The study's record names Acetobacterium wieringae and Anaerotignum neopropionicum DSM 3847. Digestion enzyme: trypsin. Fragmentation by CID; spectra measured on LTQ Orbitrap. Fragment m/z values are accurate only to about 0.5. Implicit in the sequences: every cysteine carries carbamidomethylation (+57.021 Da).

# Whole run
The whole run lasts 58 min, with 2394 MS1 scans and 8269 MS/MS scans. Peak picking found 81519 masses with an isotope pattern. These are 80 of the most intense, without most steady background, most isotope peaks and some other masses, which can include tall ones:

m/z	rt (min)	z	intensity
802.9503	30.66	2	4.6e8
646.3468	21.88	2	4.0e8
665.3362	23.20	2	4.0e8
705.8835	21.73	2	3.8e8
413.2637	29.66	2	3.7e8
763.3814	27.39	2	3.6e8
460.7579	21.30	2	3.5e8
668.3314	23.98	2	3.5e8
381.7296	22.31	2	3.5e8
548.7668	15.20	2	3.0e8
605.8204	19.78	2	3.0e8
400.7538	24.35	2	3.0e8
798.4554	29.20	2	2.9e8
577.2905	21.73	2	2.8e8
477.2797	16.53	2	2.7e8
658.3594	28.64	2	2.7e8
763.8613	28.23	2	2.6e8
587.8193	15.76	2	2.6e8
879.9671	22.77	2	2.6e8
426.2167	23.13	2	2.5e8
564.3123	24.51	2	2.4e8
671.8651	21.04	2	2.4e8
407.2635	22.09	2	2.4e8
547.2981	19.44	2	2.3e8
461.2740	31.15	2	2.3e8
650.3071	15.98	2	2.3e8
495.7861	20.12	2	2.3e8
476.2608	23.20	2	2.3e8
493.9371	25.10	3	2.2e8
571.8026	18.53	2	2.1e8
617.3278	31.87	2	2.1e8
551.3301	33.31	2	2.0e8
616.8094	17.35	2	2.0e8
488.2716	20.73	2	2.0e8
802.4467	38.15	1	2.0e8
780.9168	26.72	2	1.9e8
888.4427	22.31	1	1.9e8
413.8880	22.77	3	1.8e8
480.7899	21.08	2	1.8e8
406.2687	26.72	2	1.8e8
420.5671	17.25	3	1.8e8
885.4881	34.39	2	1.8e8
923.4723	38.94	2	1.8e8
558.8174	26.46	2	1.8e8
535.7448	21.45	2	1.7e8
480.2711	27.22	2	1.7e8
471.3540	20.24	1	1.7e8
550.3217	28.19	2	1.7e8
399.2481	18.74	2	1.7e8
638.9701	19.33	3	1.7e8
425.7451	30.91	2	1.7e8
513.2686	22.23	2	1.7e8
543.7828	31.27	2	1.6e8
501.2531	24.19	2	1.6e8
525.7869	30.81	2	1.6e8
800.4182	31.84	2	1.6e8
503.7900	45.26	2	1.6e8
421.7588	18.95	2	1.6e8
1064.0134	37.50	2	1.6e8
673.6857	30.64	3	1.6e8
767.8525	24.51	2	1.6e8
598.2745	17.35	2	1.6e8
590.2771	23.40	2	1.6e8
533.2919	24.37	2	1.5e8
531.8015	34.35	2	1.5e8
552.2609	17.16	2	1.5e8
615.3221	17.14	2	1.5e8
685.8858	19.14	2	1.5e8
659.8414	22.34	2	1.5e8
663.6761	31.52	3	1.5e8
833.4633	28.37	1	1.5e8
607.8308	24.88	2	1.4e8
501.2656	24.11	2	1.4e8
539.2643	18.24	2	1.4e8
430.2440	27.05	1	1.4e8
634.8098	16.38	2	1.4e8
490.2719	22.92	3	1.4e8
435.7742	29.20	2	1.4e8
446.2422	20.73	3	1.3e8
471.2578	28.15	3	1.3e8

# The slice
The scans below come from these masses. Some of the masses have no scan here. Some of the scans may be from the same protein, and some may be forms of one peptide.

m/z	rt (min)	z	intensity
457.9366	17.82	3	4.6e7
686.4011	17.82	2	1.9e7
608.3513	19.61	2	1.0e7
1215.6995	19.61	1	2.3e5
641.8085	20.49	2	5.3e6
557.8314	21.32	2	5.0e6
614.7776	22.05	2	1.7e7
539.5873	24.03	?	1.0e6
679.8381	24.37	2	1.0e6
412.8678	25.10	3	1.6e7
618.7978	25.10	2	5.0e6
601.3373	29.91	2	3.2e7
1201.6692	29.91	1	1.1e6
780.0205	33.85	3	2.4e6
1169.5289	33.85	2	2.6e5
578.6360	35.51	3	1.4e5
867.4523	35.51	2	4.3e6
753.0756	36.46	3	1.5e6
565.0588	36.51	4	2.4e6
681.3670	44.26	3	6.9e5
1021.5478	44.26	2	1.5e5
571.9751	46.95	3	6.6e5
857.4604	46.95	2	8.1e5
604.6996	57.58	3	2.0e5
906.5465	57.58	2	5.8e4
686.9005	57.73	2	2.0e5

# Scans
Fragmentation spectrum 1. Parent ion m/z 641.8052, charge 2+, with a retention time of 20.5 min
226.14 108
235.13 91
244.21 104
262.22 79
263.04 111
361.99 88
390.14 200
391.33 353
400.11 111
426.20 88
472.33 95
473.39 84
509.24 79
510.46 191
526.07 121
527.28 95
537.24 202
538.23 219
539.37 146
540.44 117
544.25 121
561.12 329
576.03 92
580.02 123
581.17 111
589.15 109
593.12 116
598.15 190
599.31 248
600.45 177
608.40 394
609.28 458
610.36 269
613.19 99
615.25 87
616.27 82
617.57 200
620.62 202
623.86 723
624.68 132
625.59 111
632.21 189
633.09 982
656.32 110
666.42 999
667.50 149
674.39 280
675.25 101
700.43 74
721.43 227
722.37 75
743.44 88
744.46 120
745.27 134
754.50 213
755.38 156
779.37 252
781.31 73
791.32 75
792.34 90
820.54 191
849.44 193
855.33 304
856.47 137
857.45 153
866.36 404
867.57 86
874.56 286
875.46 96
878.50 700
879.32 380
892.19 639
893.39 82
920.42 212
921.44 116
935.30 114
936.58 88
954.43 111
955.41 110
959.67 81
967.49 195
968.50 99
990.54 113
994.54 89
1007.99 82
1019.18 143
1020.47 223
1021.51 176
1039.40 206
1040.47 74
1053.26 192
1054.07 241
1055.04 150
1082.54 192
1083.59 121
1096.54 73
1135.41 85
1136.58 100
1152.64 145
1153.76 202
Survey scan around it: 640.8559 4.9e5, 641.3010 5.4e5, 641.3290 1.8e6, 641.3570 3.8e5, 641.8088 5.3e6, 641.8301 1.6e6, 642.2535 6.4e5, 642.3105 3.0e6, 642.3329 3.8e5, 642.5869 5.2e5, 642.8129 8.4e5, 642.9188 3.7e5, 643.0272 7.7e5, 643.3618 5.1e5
Sequence: GSSGQSLGAFM[Oxidation]PK
Estimated probability: 90%
Source protein: Glutamate synthase large subunit (gltB, A0A5D0WR39)
Ions assigned: 666.42 y6, 633.09 precursor-H2O^2, 609.28 y5, 866.36 y8, 391.33 y3, 779.37 y7, 538.23 y4, 1039.40 b11, 390.14 y7^2, 667.50 y6 M+1, 745.27 b9, 400.11 b5-NH3, 226.14 y2-H2O, 244.21 y2, 994.54 y9, 1040.47 b11 M+1

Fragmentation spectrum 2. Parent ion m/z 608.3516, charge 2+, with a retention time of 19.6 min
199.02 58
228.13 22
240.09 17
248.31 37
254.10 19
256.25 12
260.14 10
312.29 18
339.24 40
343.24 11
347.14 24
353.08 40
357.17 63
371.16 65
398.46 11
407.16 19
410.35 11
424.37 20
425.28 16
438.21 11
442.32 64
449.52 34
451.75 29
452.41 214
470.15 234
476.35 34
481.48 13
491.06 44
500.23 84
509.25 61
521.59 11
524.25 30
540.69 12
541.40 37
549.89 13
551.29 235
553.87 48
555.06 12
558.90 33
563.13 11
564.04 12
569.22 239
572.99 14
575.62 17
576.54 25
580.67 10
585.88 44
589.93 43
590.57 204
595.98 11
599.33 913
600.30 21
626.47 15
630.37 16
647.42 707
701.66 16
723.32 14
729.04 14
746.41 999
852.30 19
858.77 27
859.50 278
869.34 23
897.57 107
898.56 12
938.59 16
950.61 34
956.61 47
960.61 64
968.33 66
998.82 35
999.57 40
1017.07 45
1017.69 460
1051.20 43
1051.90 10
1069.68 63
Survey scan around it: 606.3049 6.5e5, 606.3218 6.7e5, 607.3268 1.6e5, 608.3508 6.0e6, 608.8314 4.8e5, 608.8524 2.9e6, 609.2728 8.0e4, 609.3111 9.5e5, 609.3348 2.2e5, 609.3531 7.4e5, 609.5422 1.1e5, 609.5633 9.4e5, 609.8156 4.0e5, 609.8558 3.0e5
Sequence: VVGTIVGNEVTK
Estimated probability: 99%
Source protein: Glutamate synthase large subunit (gltB, A0A5D0WR39)
Ions assigned: 746.41 y7, 599.33 precursor-H2O^2, 647.42 y6, 1017.69 y10, 859.50 y8, 569.22 b6, 551.29 b6-H2O, 470.15 b5, 452.41 b5-H2O, 590.57 y5, 500.23 y10-H2O^2, 960.61 y9, 442.32 a5, 1069.68 b11, 357.17 b4, 509.25 y10^2, 199.02 b2, 339.24 b4-H2O, 999.57 y10-H2O, 541.40 a6, 248.31 y2, 476.35 y4, 950.61 b10-H2O, 558.90 y11^2, 347.14 y3, 869.34 b9, 228.13 a3

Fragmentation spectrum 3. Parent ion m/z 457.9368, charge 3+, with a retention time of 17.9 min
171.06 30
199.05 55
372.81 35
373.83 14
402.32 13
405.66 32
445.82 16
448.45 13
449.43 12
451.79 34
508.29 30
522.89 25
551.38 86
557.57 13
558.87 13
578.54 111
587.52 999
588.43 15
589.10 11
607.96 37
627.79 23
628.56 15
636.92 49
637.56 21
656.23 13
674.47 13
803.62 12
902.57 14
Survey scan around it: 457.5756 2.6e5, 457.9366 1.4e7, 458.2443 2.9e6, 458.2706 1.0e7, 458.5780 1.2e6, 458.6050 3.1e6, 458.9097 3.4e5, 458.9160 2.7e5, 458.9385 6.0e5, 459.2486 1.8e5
Compared with scan 2, the neutral mass is about 156.10 Da heavier. The peaks in common include that scan's b2. Shifted by that mass, divided by the ion's charge: scan 2's y7 to 902.57 (y8 here), y10^2 to 587.52 (y11^2 here), y11^2 to 636.92 (y12^2 here).
Sequence: VVGTIVGNEVTKR
Estimated probability: 99%
Source protein: Glutamate synthase large subunit (gltB, A0A5D0WR39)
Ions assigned: 587.52 y11^2, 578.54 y11-H2O^2, 551.38 b6-H2O, 199.05 b2, 636.92 y12^2, 451.79 y8^2, 171.06 a2, 508.29 y9^2, 627.79 y12-H2O^2, 902.57 y8

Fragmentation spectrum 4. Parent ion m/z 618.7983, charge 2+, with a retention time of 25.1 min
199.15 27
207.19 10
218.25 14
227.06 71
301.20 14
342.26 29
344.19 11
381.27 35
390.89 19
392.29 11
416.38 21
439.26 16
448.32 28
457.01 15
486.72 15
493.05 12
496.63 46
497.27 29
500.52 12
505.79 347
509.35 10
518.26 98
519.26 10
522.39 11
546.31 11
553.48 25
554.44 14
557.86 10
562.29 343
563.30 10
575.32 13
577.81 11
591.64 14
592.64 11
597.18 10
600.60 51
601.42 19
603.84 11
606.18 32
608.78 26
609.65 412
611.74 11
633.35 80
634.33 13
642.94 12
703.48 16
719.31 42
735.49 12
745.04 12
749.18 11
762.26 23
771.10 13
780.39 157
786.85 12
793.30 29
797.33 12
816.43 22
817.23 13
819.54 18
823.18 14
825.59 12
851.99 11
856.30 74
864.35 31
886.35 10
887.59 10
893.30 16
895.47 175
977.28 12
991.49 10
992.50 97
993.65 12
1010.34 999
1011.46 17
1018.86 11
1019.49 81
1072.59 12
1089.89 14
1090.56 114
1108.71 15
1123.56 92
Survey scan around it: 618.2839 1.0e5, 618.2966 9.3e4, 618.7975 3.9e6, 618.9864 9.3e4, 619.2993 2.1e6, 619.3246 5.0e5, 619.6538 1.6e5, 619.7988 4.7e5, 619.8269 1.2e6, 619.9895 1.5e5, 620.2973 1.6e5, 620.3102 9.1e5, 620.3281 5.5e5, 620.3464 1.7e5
Sequence: ILDDFDHYAK
Estimated probability: 99%
Source protein: Glutamate synthase large subunit (gltB, A0A5D0WR39)
Ions assigned: 1010.34 y8, 609.65 precursor-H2O^2, 505.79 y8^2, 562.29 y9^2, 895.47 y7, 780.39 y6, 1090.56 b9, 518.26 y4, 992.50 y8-H2O, 1123.56 y9, 1019.49 b8, 633.35 y5, 856.30 b7, 719.31 b6, 381.27 y3, 342.26 b3, 448.32 y7^2, 199.15 a2, 553.48 y9-H2O^2, 762.26 y6-H2O, 1011.46 y8 M+1, 634.33 y5 M+1, 993.65 y8-H2O M+1, 519.26 y4 M+1

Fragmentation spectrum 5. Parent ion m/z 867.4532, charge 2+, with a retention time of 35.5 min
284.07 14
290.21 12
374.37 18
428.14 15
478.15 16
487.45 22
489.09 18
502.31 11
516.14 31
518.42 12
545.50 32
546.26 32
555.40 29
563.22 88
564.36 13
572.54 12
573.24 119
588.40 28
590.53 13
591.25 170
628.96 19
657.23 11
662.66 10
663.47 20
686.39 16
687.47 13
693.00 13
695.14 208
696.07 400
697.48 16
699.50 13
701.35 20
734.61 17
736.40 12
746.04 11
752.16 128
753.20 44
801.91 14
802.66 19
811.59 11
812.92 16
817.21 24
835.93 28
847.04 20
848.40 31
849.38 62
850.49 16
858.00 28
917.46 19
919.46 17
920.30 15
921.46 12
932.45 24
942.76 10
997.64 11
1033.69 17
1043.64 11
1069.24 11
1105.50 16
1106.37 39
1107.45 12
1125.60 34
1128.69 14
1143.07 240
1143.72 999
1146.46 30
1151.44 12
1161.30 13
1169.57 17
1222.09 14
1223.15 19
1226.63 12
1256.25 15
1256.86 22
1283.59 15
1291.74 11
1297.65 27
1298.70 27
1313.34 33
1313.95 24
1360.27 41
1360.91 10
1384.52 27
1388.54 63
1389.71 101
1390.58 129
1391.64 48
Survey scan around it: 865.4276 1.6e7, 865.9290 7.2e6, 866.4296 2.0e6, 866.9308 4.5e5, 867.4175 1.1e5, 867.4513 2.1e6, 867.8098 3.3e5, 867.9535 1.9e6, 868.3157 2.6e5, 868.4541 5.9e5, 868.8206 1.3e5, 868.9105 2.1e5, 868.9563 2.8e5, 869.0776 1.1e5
Sequence: YGEAGLPEDTITINLK
Estimated probability: 99%
Source protein: Glutamate synthase large subunit (gltB, A0A5D0WR39)
Ions assigned: 1143.72 y10, 591.25 b6, 573.24 b6-H2O, 563.22 a6, 1125.60 y10-H2O, 1146.46 b11, 588.40 y5, 1384.52 y13, 932.45 b9, 817.21 b8, 487.45 y4

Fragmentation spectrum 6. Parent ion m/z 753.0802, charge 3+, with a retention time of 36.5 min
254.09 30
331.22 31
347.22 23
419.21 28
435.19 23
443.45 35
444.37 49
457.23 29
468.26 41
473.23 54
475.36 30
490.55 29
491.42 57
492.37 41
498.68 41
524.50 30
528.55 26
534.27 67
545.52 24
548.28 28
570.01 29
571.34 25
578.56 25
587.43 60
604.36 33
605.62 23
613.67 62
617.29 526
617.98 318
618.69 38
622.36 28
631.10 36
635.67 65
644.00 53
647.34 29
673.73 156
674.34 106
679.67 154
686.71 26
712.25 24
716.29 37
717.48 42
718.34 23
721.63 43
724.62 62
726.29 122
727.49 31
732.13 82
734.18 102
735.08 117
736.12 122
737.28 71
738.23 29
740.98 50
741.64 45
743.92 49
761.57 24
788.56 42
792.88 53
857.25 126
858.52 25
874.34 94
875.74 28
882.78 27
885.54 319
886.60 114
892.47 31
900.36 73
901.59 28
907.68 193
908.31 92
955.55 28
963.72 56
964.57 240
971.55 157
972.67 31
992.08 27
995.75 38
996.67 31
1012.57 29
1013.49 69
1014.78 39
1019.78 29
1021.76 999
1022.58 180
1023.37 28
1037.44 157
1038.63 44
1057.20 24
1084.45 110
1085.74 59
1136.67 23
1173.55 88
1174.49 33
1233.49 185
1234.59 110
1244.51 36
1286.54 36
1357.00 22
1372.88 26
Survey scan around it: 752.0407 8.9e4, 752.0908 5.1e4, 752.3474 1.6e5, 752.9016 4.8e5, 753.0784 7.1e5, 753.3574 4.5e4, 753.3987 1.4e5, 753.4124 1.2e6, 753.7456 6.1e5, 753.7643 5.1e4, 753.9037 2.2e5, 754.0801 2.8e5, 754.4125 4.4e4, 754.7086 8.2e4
Sequence: SKDLTELLALCQPALEKAEK
Estimated probability: 99%
Source protein: Glutamate synthase large subunit (gltB, A0A5D0WR39)
Ions assigned: 1021.76 y18^2, 885.54 y8, 907.68 y16^2, 971.55 b9, 679.67 y12^2, 857.25 y15^2, 736.12 y13^2, 726.29 b13-H2O^2, 886.60 y8 M+1, 674.34 b6, 1173.55 y10, 1013.49 y9, 1085.74 y19^2, 644.00 y11^2, 444.37 b4, 717.48 y6, 1174.49 y10 M+1, 604.36 y5, 972.67 b9 M+1, 331.22 b3, 475.36 y4, 457.23 y4-H2O, 718.34 y6 M+1, 347.22 y3

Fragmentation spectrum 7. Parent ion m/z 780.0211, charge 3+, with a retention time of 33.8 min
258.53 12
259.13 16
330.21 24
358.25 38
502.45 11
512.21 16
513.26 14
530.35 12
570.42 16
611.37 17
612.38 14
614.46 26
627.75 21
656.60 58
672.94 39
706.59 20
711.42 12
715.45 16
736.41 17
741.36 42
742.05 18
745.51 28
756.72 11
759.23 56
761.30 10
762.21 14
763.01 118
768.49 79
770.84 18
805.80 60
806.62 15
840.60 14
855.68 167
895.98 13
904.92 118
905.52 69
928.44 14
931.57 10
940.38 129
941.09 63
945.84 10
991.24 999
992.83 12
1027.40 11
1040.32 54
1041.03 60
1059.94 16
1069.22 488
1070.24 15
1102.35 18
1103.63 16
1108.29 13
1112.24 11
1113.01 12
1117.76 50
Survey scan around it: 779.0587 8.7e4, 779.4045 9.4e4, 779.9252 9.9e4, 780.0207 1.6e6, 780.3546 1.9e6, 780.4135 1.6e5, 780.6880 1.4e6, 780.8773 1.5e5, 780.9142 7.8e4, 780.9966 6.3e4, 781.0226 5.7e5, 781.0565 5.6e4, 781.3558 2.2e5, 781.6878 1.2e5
Sequence: NSGVTAVVEAVGDHGCEYMTGGK
Estimated probability: 99%
Source protein: Glutamate synthase large subunit (gltB, A0A5D0WR39)
Ions assigned: 991.24 y19^2, 1069.22 y21^2, 855.68 y16^2, 940.38 y18^2, 904.92 y17^2, 805.80 y15^2, 1040.32 y20^2, 741.36 y14^2, 358.25 b4, 330.21 a4, 627.75 y11^2

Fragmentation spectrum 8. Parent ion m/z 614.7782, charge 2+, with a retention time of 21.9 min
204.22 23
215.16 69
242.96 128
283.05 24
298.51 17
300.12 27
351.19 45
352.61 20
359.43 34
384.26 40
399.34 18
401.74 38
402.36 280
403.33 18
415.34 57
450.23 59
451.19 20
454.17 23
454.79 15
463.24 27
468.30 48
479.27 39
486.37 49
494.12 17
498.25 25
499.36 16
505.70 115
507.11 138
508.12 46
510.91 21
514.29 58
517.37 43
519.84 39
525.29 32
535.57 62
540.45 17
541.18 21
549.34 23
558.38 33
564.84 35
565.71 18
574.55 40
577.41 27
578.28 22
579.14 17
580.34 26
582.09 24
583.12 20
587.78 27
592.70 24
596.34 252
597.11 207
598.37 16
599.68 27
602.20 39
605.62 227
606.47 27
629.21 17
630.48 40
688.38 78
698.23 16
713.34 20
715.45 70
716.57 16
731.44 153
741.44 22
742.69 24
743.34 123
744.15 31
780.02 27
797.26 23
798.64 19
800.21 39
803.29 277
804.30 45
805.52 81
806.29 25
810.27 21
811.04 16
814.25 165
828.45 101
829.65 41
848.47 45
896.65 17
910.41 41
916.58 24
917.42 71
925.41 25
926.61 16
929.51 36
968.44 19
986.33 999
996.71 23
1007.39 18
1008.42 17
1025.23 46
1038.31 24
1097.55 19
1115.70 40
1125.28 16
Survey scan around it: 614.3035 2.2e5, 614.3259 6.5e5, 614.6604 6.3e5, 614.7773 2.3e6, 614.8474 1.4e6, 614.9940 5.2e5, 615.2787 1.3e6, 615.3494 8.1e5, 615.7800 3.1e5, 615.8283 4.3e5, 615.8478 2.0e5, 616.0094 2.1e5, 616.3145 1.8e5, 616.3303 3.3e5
Sequence: LEGDANDYFGK
Estimated probability: 99%
Source protein: Glutamate synthase large subunit (gltB, A0A5D0WR39)
Ions assigned: 986.33 y9, 605.62 precursor-H2O^2, 814.25 y7, 242.96 b2, 743.34 y6, 215.16 a2, 514.29 y4, 415.34 b4, 486.37 b5, 468.30 b5-H2O, 351.19 y3, 929.51 y8, 744.15 y6 M+1, 300.12 b3, 204.22 y2

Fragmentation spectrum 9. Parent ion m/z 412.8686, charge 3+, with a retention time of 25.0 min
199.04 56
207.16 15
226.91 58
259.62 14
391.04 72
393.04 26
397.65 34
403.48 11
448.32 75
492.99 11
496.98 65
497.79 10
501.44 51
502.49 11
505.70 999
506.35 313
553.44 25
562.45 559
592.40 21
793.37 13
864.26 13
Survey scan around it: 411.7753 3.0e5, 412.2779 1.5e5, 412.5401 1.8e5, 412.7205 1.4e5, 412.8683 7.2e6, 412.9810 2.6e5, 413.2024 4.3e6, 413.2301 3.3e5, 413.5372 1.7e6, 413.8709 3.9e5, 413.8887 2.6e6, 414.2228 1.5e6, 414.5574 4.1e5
Same neutral mass as scan 4, in a different charge state and at about the same time. Shared peaks include that scan's y7^2, y8^2 and y9^2.
Sequence: ILDDFDHYAK
Estimated probability: 99%
Source protein: Glutamate synthase large subunit (gltB, A0A5D0WR39)
Ions assigned: 505.70 y8^2, 562.45 y9^2, 448.32 y7^2, 391.04 y6^2, 199.04 a2, 553.44 y9-H2O^2

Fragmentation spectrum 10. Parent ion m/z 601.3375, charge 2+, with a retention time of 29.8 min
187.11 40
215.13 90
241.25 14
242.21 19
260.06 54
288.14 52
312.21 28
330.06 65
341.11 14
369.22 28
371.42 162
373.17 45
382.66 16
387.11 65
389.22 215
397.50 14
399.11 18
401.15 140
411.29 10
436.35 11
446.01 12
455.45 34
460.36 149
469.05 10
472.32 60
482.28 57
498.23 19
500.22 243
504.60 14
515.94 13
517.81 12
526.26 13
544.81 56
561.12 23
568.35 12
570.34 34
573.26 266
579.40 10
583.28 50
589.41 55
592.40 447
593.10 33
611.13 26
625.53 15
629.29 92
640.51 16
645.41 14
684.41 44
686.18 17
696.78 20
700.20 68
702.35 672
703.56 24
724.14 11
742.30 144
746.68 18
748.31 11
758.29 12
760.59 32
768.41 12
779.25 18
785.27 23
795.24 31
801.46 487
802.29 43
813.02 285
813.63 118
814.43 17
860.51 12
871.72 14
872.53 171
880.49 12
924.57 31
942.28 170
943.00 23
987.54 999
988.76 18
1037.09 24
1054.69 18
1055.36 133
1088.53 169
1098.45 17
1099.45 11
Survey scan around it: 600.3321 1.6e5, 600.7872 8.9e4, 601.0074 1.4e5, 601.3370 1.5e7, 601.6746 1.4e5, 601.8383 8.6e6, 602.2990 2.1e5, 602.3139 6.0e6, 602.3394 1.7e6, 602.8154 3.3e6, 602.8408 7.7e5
Sequence: ITDAVELAELK
Estimated probability: 99%
Source protein: Glutamate synthase large subunit (gltB, A0A5D0WR39)
Ions assigned: 987.54 y9, 702.35 y6, 801.46 y7, 592.40 precursor-H2O^2, 573.26 y5, 500.22 b5, 389.22 y3, 872.53 y8, 942.28 b9, 1088.53 y10, 460.36 y4, 742.30 b7, 401.15 b4, 629.29 b6, 215.13 b2, 330.06 b3, 472.32 a5, 482.28 b5-H2O, 544.81 y10^2, 260.06 y2, 373.17 a4, 684.41 y6-H2O, 802.29 y7 M+1, 187.11 a2, 312.21 b3-H2O

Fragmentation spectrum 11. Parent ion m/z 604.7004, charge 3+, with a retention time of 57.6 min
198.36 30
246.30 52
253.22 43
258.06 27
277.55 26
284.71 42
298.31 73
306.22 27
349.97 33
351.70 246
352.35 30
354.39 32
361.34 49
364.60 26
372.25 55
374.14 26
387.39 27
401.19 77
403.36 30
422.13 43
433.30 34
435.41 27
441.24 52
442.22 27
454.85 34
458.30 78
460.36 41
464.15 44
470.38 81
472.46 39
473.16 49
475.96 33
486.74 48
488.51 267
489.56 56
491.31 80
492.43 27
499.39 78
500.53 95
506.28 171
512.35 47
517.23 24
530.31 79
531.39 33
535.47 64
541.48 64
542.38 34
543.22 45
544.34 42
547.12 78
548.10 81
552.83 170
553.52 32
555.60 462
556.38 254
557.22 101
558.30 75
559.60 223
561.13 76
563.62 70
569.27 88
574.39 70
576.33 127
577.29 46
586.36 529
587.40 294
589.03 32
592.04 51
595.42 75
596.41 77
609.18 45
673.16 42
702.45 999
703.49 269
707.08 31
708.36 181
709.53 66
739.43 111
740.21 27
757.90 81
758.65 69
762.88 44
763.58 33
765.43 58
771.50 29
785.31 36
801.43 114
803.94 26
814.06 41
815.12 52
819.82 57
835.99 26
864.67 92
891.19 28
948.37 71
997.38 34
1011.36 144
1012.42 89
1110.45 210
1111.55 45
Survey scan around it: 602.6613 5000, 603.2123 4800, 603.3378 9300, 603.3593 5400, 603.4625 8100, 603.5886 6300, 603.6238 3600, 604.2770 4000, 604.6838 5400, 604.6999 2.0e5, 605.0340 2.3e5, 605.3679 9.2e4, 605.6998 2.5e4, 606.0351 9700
Sequence: IALPSLLGVFVPM[Oxidation]GLIR
Estimated probability: 99%
Source protein: DUF308 domain-containing protein (FXB42_08080, A0A5D0WNT3)
Ions assigned: 702.45 y6, 555.60 b11^2, 703.49 y6 M+1, 351.70 y6^2, 1110.45 b11, 708.36 b7, 506.28 b10^2, 552.83 y10^2, 1011.36 b10, 801.43 y7, 864.67 b9, 1012.42 b10 M+1, 757.90 y14^2, 458.30 y4, 765.43 b8, 1111.55 b11 M+1

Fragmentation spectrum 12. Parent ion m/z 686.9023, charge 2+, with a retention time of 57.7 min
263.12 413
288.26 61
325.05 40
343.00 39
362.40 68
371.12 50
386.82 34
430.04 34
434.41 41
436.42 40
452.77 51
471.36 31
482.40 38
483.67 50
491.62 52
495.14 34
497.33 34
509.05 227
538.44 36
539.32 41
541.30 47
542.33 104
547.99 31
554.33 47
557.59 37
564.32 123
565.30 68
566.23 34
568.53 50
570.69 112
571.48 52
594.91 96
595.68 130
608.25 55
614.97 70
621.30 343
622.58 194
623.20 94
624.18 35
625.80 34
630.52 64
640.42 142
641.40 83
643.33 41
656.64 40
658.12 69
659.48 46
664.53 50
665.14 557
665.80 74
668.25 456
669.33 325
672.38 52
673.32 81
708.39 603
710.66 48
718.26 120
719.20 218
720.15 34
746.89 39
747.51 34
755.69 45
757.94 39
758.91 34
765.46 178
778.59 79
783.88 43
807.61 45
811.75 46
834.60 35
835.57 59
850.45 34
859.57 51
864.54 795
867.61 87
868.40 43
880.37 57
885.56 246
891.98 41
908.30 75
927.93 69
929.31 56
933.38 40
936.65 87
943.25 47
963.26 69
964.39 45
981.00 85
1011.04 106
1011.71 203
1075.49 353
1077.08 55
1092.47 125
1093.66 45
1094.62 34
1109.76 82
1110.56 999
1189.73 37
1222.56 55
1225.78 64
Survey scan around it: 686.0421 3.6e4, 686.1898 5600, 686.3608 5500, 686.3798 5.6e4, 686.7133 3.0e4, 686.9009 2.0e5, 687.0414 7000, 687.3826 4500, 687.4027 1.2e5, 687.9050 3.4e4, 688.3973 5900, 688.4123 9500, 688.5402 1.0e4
Compared with scan 11, the neutral mass is about 439.29 Da lighter. Shared peaks include scan 11's b7, b8, b9, b10 and b11. Moved by the same mass: that scan's y6 to 263.12 (y2 here).
Sequence: IALPSLLGVFVPM[Oxidation]
Estimated probability: 99%
Source protein: DUF308 domain-containing protein (FXB42_08080, A0A5D0WNT3)
Ions assigned: 1110.56 b11, 864.54 b9, 708.39 b7, 665.14 y6, 263.12 y2, 1075.49 y10, 509.05 y4, 1011.71 b10, 765.46 b8, 1092.47 b11-H2O, 608.25 y5, 1093.66 b11-H2O M+1, 1189.73 b12-H2O

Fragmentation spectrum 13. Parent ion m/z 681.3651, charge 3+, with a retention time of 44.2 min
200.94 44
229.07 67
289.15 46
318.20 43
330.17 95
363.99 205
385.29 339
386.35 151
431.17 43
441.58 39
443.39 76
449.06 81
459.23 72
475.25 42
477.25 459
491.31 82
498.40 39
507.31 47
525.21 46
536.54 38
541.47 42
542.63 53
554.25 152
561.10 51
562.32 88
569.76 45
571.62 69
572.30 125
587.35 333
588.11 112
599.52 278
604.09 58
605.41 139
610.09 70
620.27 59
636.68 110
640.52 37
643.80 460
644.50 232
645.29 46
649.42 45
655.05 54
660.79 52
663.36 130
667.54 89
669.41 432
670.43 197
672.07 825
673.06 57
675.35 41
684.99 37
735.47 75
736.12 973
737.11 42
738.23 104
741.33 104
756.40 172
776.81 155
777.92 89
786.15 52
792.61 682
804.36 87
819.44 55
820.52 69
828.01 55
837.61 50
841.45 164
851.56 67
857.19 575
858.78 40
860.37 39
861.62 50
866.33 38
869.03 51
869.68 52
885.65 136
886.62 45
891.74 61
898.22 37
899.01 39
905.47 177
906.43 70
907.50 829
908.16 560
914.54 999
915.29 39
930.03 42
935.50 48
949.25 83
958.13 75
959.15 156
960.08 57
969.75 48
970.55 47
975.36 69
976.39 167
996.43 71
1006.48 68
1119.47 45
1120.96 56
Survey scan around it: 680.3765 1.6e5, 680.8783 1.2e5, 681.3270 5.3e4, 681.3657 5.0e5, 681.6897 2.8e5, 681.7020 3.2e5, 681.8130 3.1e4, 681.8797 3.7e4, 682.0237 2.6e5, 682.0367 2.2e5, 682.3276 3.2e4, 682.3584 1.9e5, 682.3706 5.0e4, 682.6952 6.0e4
Against scan 6, this peptide measures about 215.15 Da lighter. The peaks in common include that scan's y4, y8, y11^2, y13^2, y15^2 and y16^2. Moved by the same mass: that scan's b4 to 229.07 (b2 here), b6 to 459.23 (b4 here), b9 to 756.40 (b7 here).
Sequence: DLTELLALCQPALEKAEK
Estimated probability: 99%
Source protein: Glutamate synthase large subunit (gltB, A0A5D0WR39)
Ions assigned: 736.12 y13^2, 907.50 y16^2, 792.61 y14^2, 857.19 y15^2, 643.80 y11^2, 587.35 y10^2, 756.40 b7, 841.45 a8, 554.25 b5-H2O, 605.41 y16^3, 885.65 y8, 663.36 b12^2, 572.30 b5, 330.17 b3, 491.31 y13^3, 459.23 b4, 229.07 b2, 886.62 y8 M+1, 475.25 y4

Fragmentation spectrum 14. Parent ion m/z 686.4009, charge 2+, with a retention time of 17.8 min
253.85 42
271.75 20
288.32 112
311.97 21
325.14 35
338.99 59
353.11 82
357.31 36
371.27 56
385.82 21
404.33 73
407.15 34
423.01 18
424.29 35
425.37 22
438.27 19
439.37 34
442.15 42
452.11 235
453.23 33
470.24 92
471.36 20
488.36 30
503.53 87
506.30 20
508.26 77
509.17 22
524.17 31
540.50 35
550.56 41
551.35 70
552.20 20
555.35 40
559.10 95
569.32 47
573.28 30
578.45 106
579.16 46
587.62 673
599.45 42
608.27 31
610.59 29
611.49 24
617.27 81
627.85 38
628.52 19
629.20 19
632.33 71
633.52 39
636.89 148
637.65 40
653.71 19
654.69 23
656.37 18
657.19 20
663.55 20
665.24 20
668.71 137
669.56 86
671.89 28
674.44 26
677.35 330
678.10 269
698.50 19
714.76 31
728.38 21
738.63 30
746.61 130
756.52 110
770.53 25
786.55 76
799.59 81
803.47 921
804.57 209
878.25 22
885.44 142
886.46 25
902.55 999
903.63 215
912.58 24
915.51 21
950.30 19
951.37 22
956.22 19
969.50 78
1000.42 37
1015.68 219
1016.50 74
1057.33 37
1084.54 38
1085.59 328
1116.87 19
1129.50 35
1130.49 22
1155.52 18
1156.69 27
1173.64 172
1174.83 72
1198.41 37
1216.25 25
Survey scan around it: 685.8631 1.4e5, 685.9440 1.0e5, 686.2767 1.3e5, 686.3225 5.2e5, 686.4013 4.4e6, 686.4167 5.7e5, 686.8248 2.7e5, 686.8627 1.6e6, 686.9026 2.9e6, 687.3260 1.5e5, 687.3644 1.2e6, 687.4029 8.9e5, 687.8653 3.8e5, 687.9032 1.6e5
Same neutral mass as scan 3, in a different charge state and at about the same time. Shared peaks include scan 3's y8, y11^2 and y12^2.
Sequence: VVGTIVGNEVTKR
Estimated probability: 99%
Source protein: Glutamate synthase large subunit (gltB, A0A5D0WR39)
Ions assigned: 902.55 y8, 803.47 y7, 587.62 y11^2, 677.35 precursor-H2O^2, 452.11 y8^2 or b5-H2O, 1015.68 y9, 903.63 y8 M+1, 804.57 y7 M+1, 1173.64 y11, 636.89 y12^2, 885.44 y8-NH3, 746.61 y6, 578.45 y11-H2O^2, 559.10 y10^2, 470.24 b5, 503.53 y4, 786.55 y7-NH3, 1016.50 y9 M+1, 404.33 y3, 1174.83 y11 M+1, 632.33 y5, 551.35 b6-H2O, 569.32 b6, 633.52 y5 M+1, 357.31 b4, 1156.69 y11-NH3, 886.46 y8-NH3 M+1, 728.38 y6-H2O, 552.20 b6-H2O M+1, 471.36 b5 M+1

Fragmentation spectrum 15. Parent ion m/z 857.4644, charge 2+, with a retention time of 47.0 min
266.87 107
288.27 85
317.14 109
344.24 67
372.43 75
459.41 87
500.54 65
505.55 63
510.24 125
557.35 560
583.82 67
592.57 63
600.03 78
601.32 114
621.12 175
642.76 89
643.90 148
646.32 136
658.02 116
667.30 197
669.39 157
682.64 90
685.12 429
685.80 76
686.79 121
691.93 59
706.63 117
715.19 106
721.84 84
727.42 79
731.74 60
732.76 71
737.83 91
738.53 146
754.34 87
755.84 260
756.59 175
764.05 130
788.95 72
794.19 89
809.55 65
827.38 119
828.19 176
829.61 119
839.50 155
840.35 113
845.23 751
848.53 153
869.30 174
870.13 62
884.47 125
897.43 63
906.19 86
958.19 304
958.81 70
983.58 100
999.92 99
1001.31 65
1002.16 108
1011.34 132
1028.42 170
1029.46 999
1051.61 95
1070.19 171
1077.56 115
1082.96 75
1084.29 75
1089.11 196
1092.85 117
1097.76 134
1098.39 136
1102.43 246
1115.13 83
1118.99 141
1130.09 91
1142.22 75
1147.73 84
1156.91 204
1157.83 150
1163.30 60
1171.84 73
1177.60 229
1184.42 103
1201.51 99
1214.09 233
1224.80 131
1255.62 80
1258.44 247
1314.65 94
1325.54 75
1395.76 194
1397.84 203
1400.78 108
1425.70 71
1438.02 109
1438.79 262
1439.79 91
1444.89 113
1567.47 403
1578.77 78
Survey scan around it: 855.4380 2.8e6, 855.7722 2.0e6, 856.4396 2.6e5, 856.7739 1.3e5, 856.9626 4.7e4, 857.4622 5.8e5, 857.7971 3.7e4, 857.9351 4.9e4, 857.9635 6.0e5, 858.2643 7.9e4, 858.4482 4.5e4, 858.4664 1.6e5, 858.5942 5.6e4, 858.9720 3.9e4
Sequence: DLTELLALCQPALEK
Estimated probability: 99%
Source protein: Glutamate synthase large subunit (gltB, A0A5D0WR39)
Ions assigned: 1029.46 y9, 845.23 y7, 557.35 y5, 685.12 y6 or b6, 1567.47 b14, 958.19 y8, 1438.79 b13, 667.30 b6-H2O or y6-H2O, 828.19 y7-NH3, 869.30 b8, 848.53 precursor-H2O^2, 1011.34 b9-H2O or y9-H2O, 1439.79 b13 M+1, 1255.62 y11, 1325.54 b12, 1001.31 a9, 870.13 b8 M+1

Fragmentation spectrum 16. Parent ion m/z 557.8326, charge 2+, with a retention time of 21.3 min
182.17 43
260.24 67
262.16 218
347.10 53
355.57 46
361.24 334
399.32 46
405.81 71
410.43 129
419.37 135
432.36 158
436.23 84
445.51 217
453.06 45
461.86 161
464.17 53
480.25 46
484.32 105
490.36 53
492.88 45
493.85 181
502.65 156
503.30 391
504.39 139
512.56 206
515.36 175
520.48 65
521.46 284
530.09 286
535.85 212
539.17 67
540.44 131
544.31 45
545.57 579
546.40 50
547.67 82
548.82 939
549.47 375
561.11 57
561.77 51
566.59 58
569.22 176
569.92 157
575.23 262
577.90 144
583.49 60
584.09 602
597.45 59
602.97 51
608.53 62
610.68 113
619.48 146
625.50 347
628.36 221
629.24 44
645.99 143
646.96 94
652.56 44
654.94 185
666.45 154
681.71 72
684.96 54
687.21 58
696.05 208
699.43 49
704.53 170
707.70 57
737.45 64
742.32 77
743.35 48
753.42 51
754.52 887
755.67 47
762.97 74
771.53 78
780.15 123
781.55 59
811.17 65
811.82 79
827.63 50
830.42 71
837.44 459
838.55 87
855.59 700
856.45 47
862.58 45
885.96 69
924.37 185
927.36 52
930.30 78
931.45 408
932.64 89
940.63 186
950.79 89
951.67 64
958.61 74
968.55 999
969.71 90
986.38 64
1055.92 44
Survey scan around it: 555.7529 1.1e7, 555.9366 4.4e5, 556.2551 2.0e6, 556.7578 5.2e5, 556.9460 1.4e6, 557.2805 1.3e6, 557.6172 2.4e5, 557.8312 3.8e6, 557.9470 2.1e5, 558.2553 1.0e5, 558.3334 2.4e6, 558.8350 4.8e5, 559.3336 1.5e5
Sequence: RQNLLETIK
Estimated probability: 99%
Source protein: Uroporphyrinogen decarboxylase (FXB42_06255, A0A5D0WQN5)
Ions assigned: 968.55 b8, 548.82 precursor-H2O^2, 754.52 b6, 855.59 b7, 625.50 b5, 361.24 y3, 512.56 b4, 940.63 y8-H2O or a8, 969.71 b8 M+1, 958.61 y8, 260.24 y2, 737.45 b6-NH3, 608.53 b5-NH3, 490.36 y4, 699.43 y6-NH3, 755.67 b6 M+1, 856.45 b7 M+1, 399.32 b3

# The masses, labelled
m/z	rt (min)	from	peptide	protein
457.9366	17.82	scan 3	VVGTIVGNEVTKR	gltB
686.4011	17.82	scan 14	VVGTIVGNEVTKR	gltB
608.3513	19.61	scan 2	VVGTIVGNEVTK	gltB
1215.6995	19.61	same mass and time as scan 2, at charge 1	VVGTIVGNEVTK	gltB
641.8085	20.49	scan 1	GSSGQSLGAFM[Oxidation]PK	gltB
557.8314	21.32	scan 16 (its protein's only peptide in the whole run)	RQNLLETIK	Uroporphyrinogen decarboxylase (A0A5D0WQN5) (rests on one peptide)
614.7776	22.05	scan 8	LEGDANDYFGK	gltB
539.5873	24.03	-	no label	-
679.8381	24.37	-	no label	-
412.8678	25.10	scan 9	ILDDFDHYAK	gltB
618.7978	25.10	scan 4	ILDDFDHYAK	gltB
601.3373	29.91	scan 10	ITDAVELAELK	gltB
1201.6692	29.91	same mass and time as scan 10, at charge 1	ITDAVELAELK	gltB
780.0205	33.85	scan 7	NSGVTAVVEAVGDHGCEYMTGGK	gltB
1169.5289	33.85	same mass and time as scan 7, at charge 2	NSGVTAVVEAVGDHGCEYMTGGK	gltB
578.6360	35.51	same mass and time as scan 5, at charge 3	YGEAGLPEDTITINLK	gltB
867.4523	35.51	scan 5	YGEAGLPEDTITINLK	gltB
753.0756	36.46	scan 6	SKDLTELLALCQPALEKAEK	gltB
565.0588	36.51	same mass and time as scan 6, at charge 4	SKDLTELLALCQPALEKAEK	gltB
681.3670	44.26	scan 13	DLTELLALCQPALEKAEK	gltB
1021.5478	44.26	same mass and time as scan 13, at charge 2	DLTELLALCQPALEKAEK	gltB
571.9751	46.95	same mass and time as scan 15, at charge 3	DLTELLALCQPALEK	gltB
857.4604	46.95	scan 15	DLTELLALCQPALEK	gltB
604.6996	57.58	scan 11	IALPSLLGVFVPM[Oxidation]GLIR	DUF308 domain-containing protein (A0A5D0WNT3)
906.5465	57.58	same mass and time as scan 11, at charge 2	IALPSLLGVFVPM[Oxidation]GLIR	DUF308 domain-containing protein (A0A5D0WNT3)
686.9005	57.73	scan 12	IALPSLLGVFVPM[Oxidation]	DUF308 domain-containing protein (A0A5D0WNT3)

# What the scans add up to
- Scans 1, 2, 3, 4, 5, 6, 7, 8, 9, 10, 13, 14 and 15: 11 peptides of Glutamate synthase large subunit (gltB, A0A5D0WR39). These scans cover residues 1238-1257, 1270-1311, 1317-1327, 1379-1401, 1444-1454 and 1472-1481 of its 1529 residues.
- Scans 11 and 12: 2 peptides of DUF308 domain-containing protein (FXB42_08080, A0A5D0WNT3). These scans cover residues 192-208 of its 452 residues.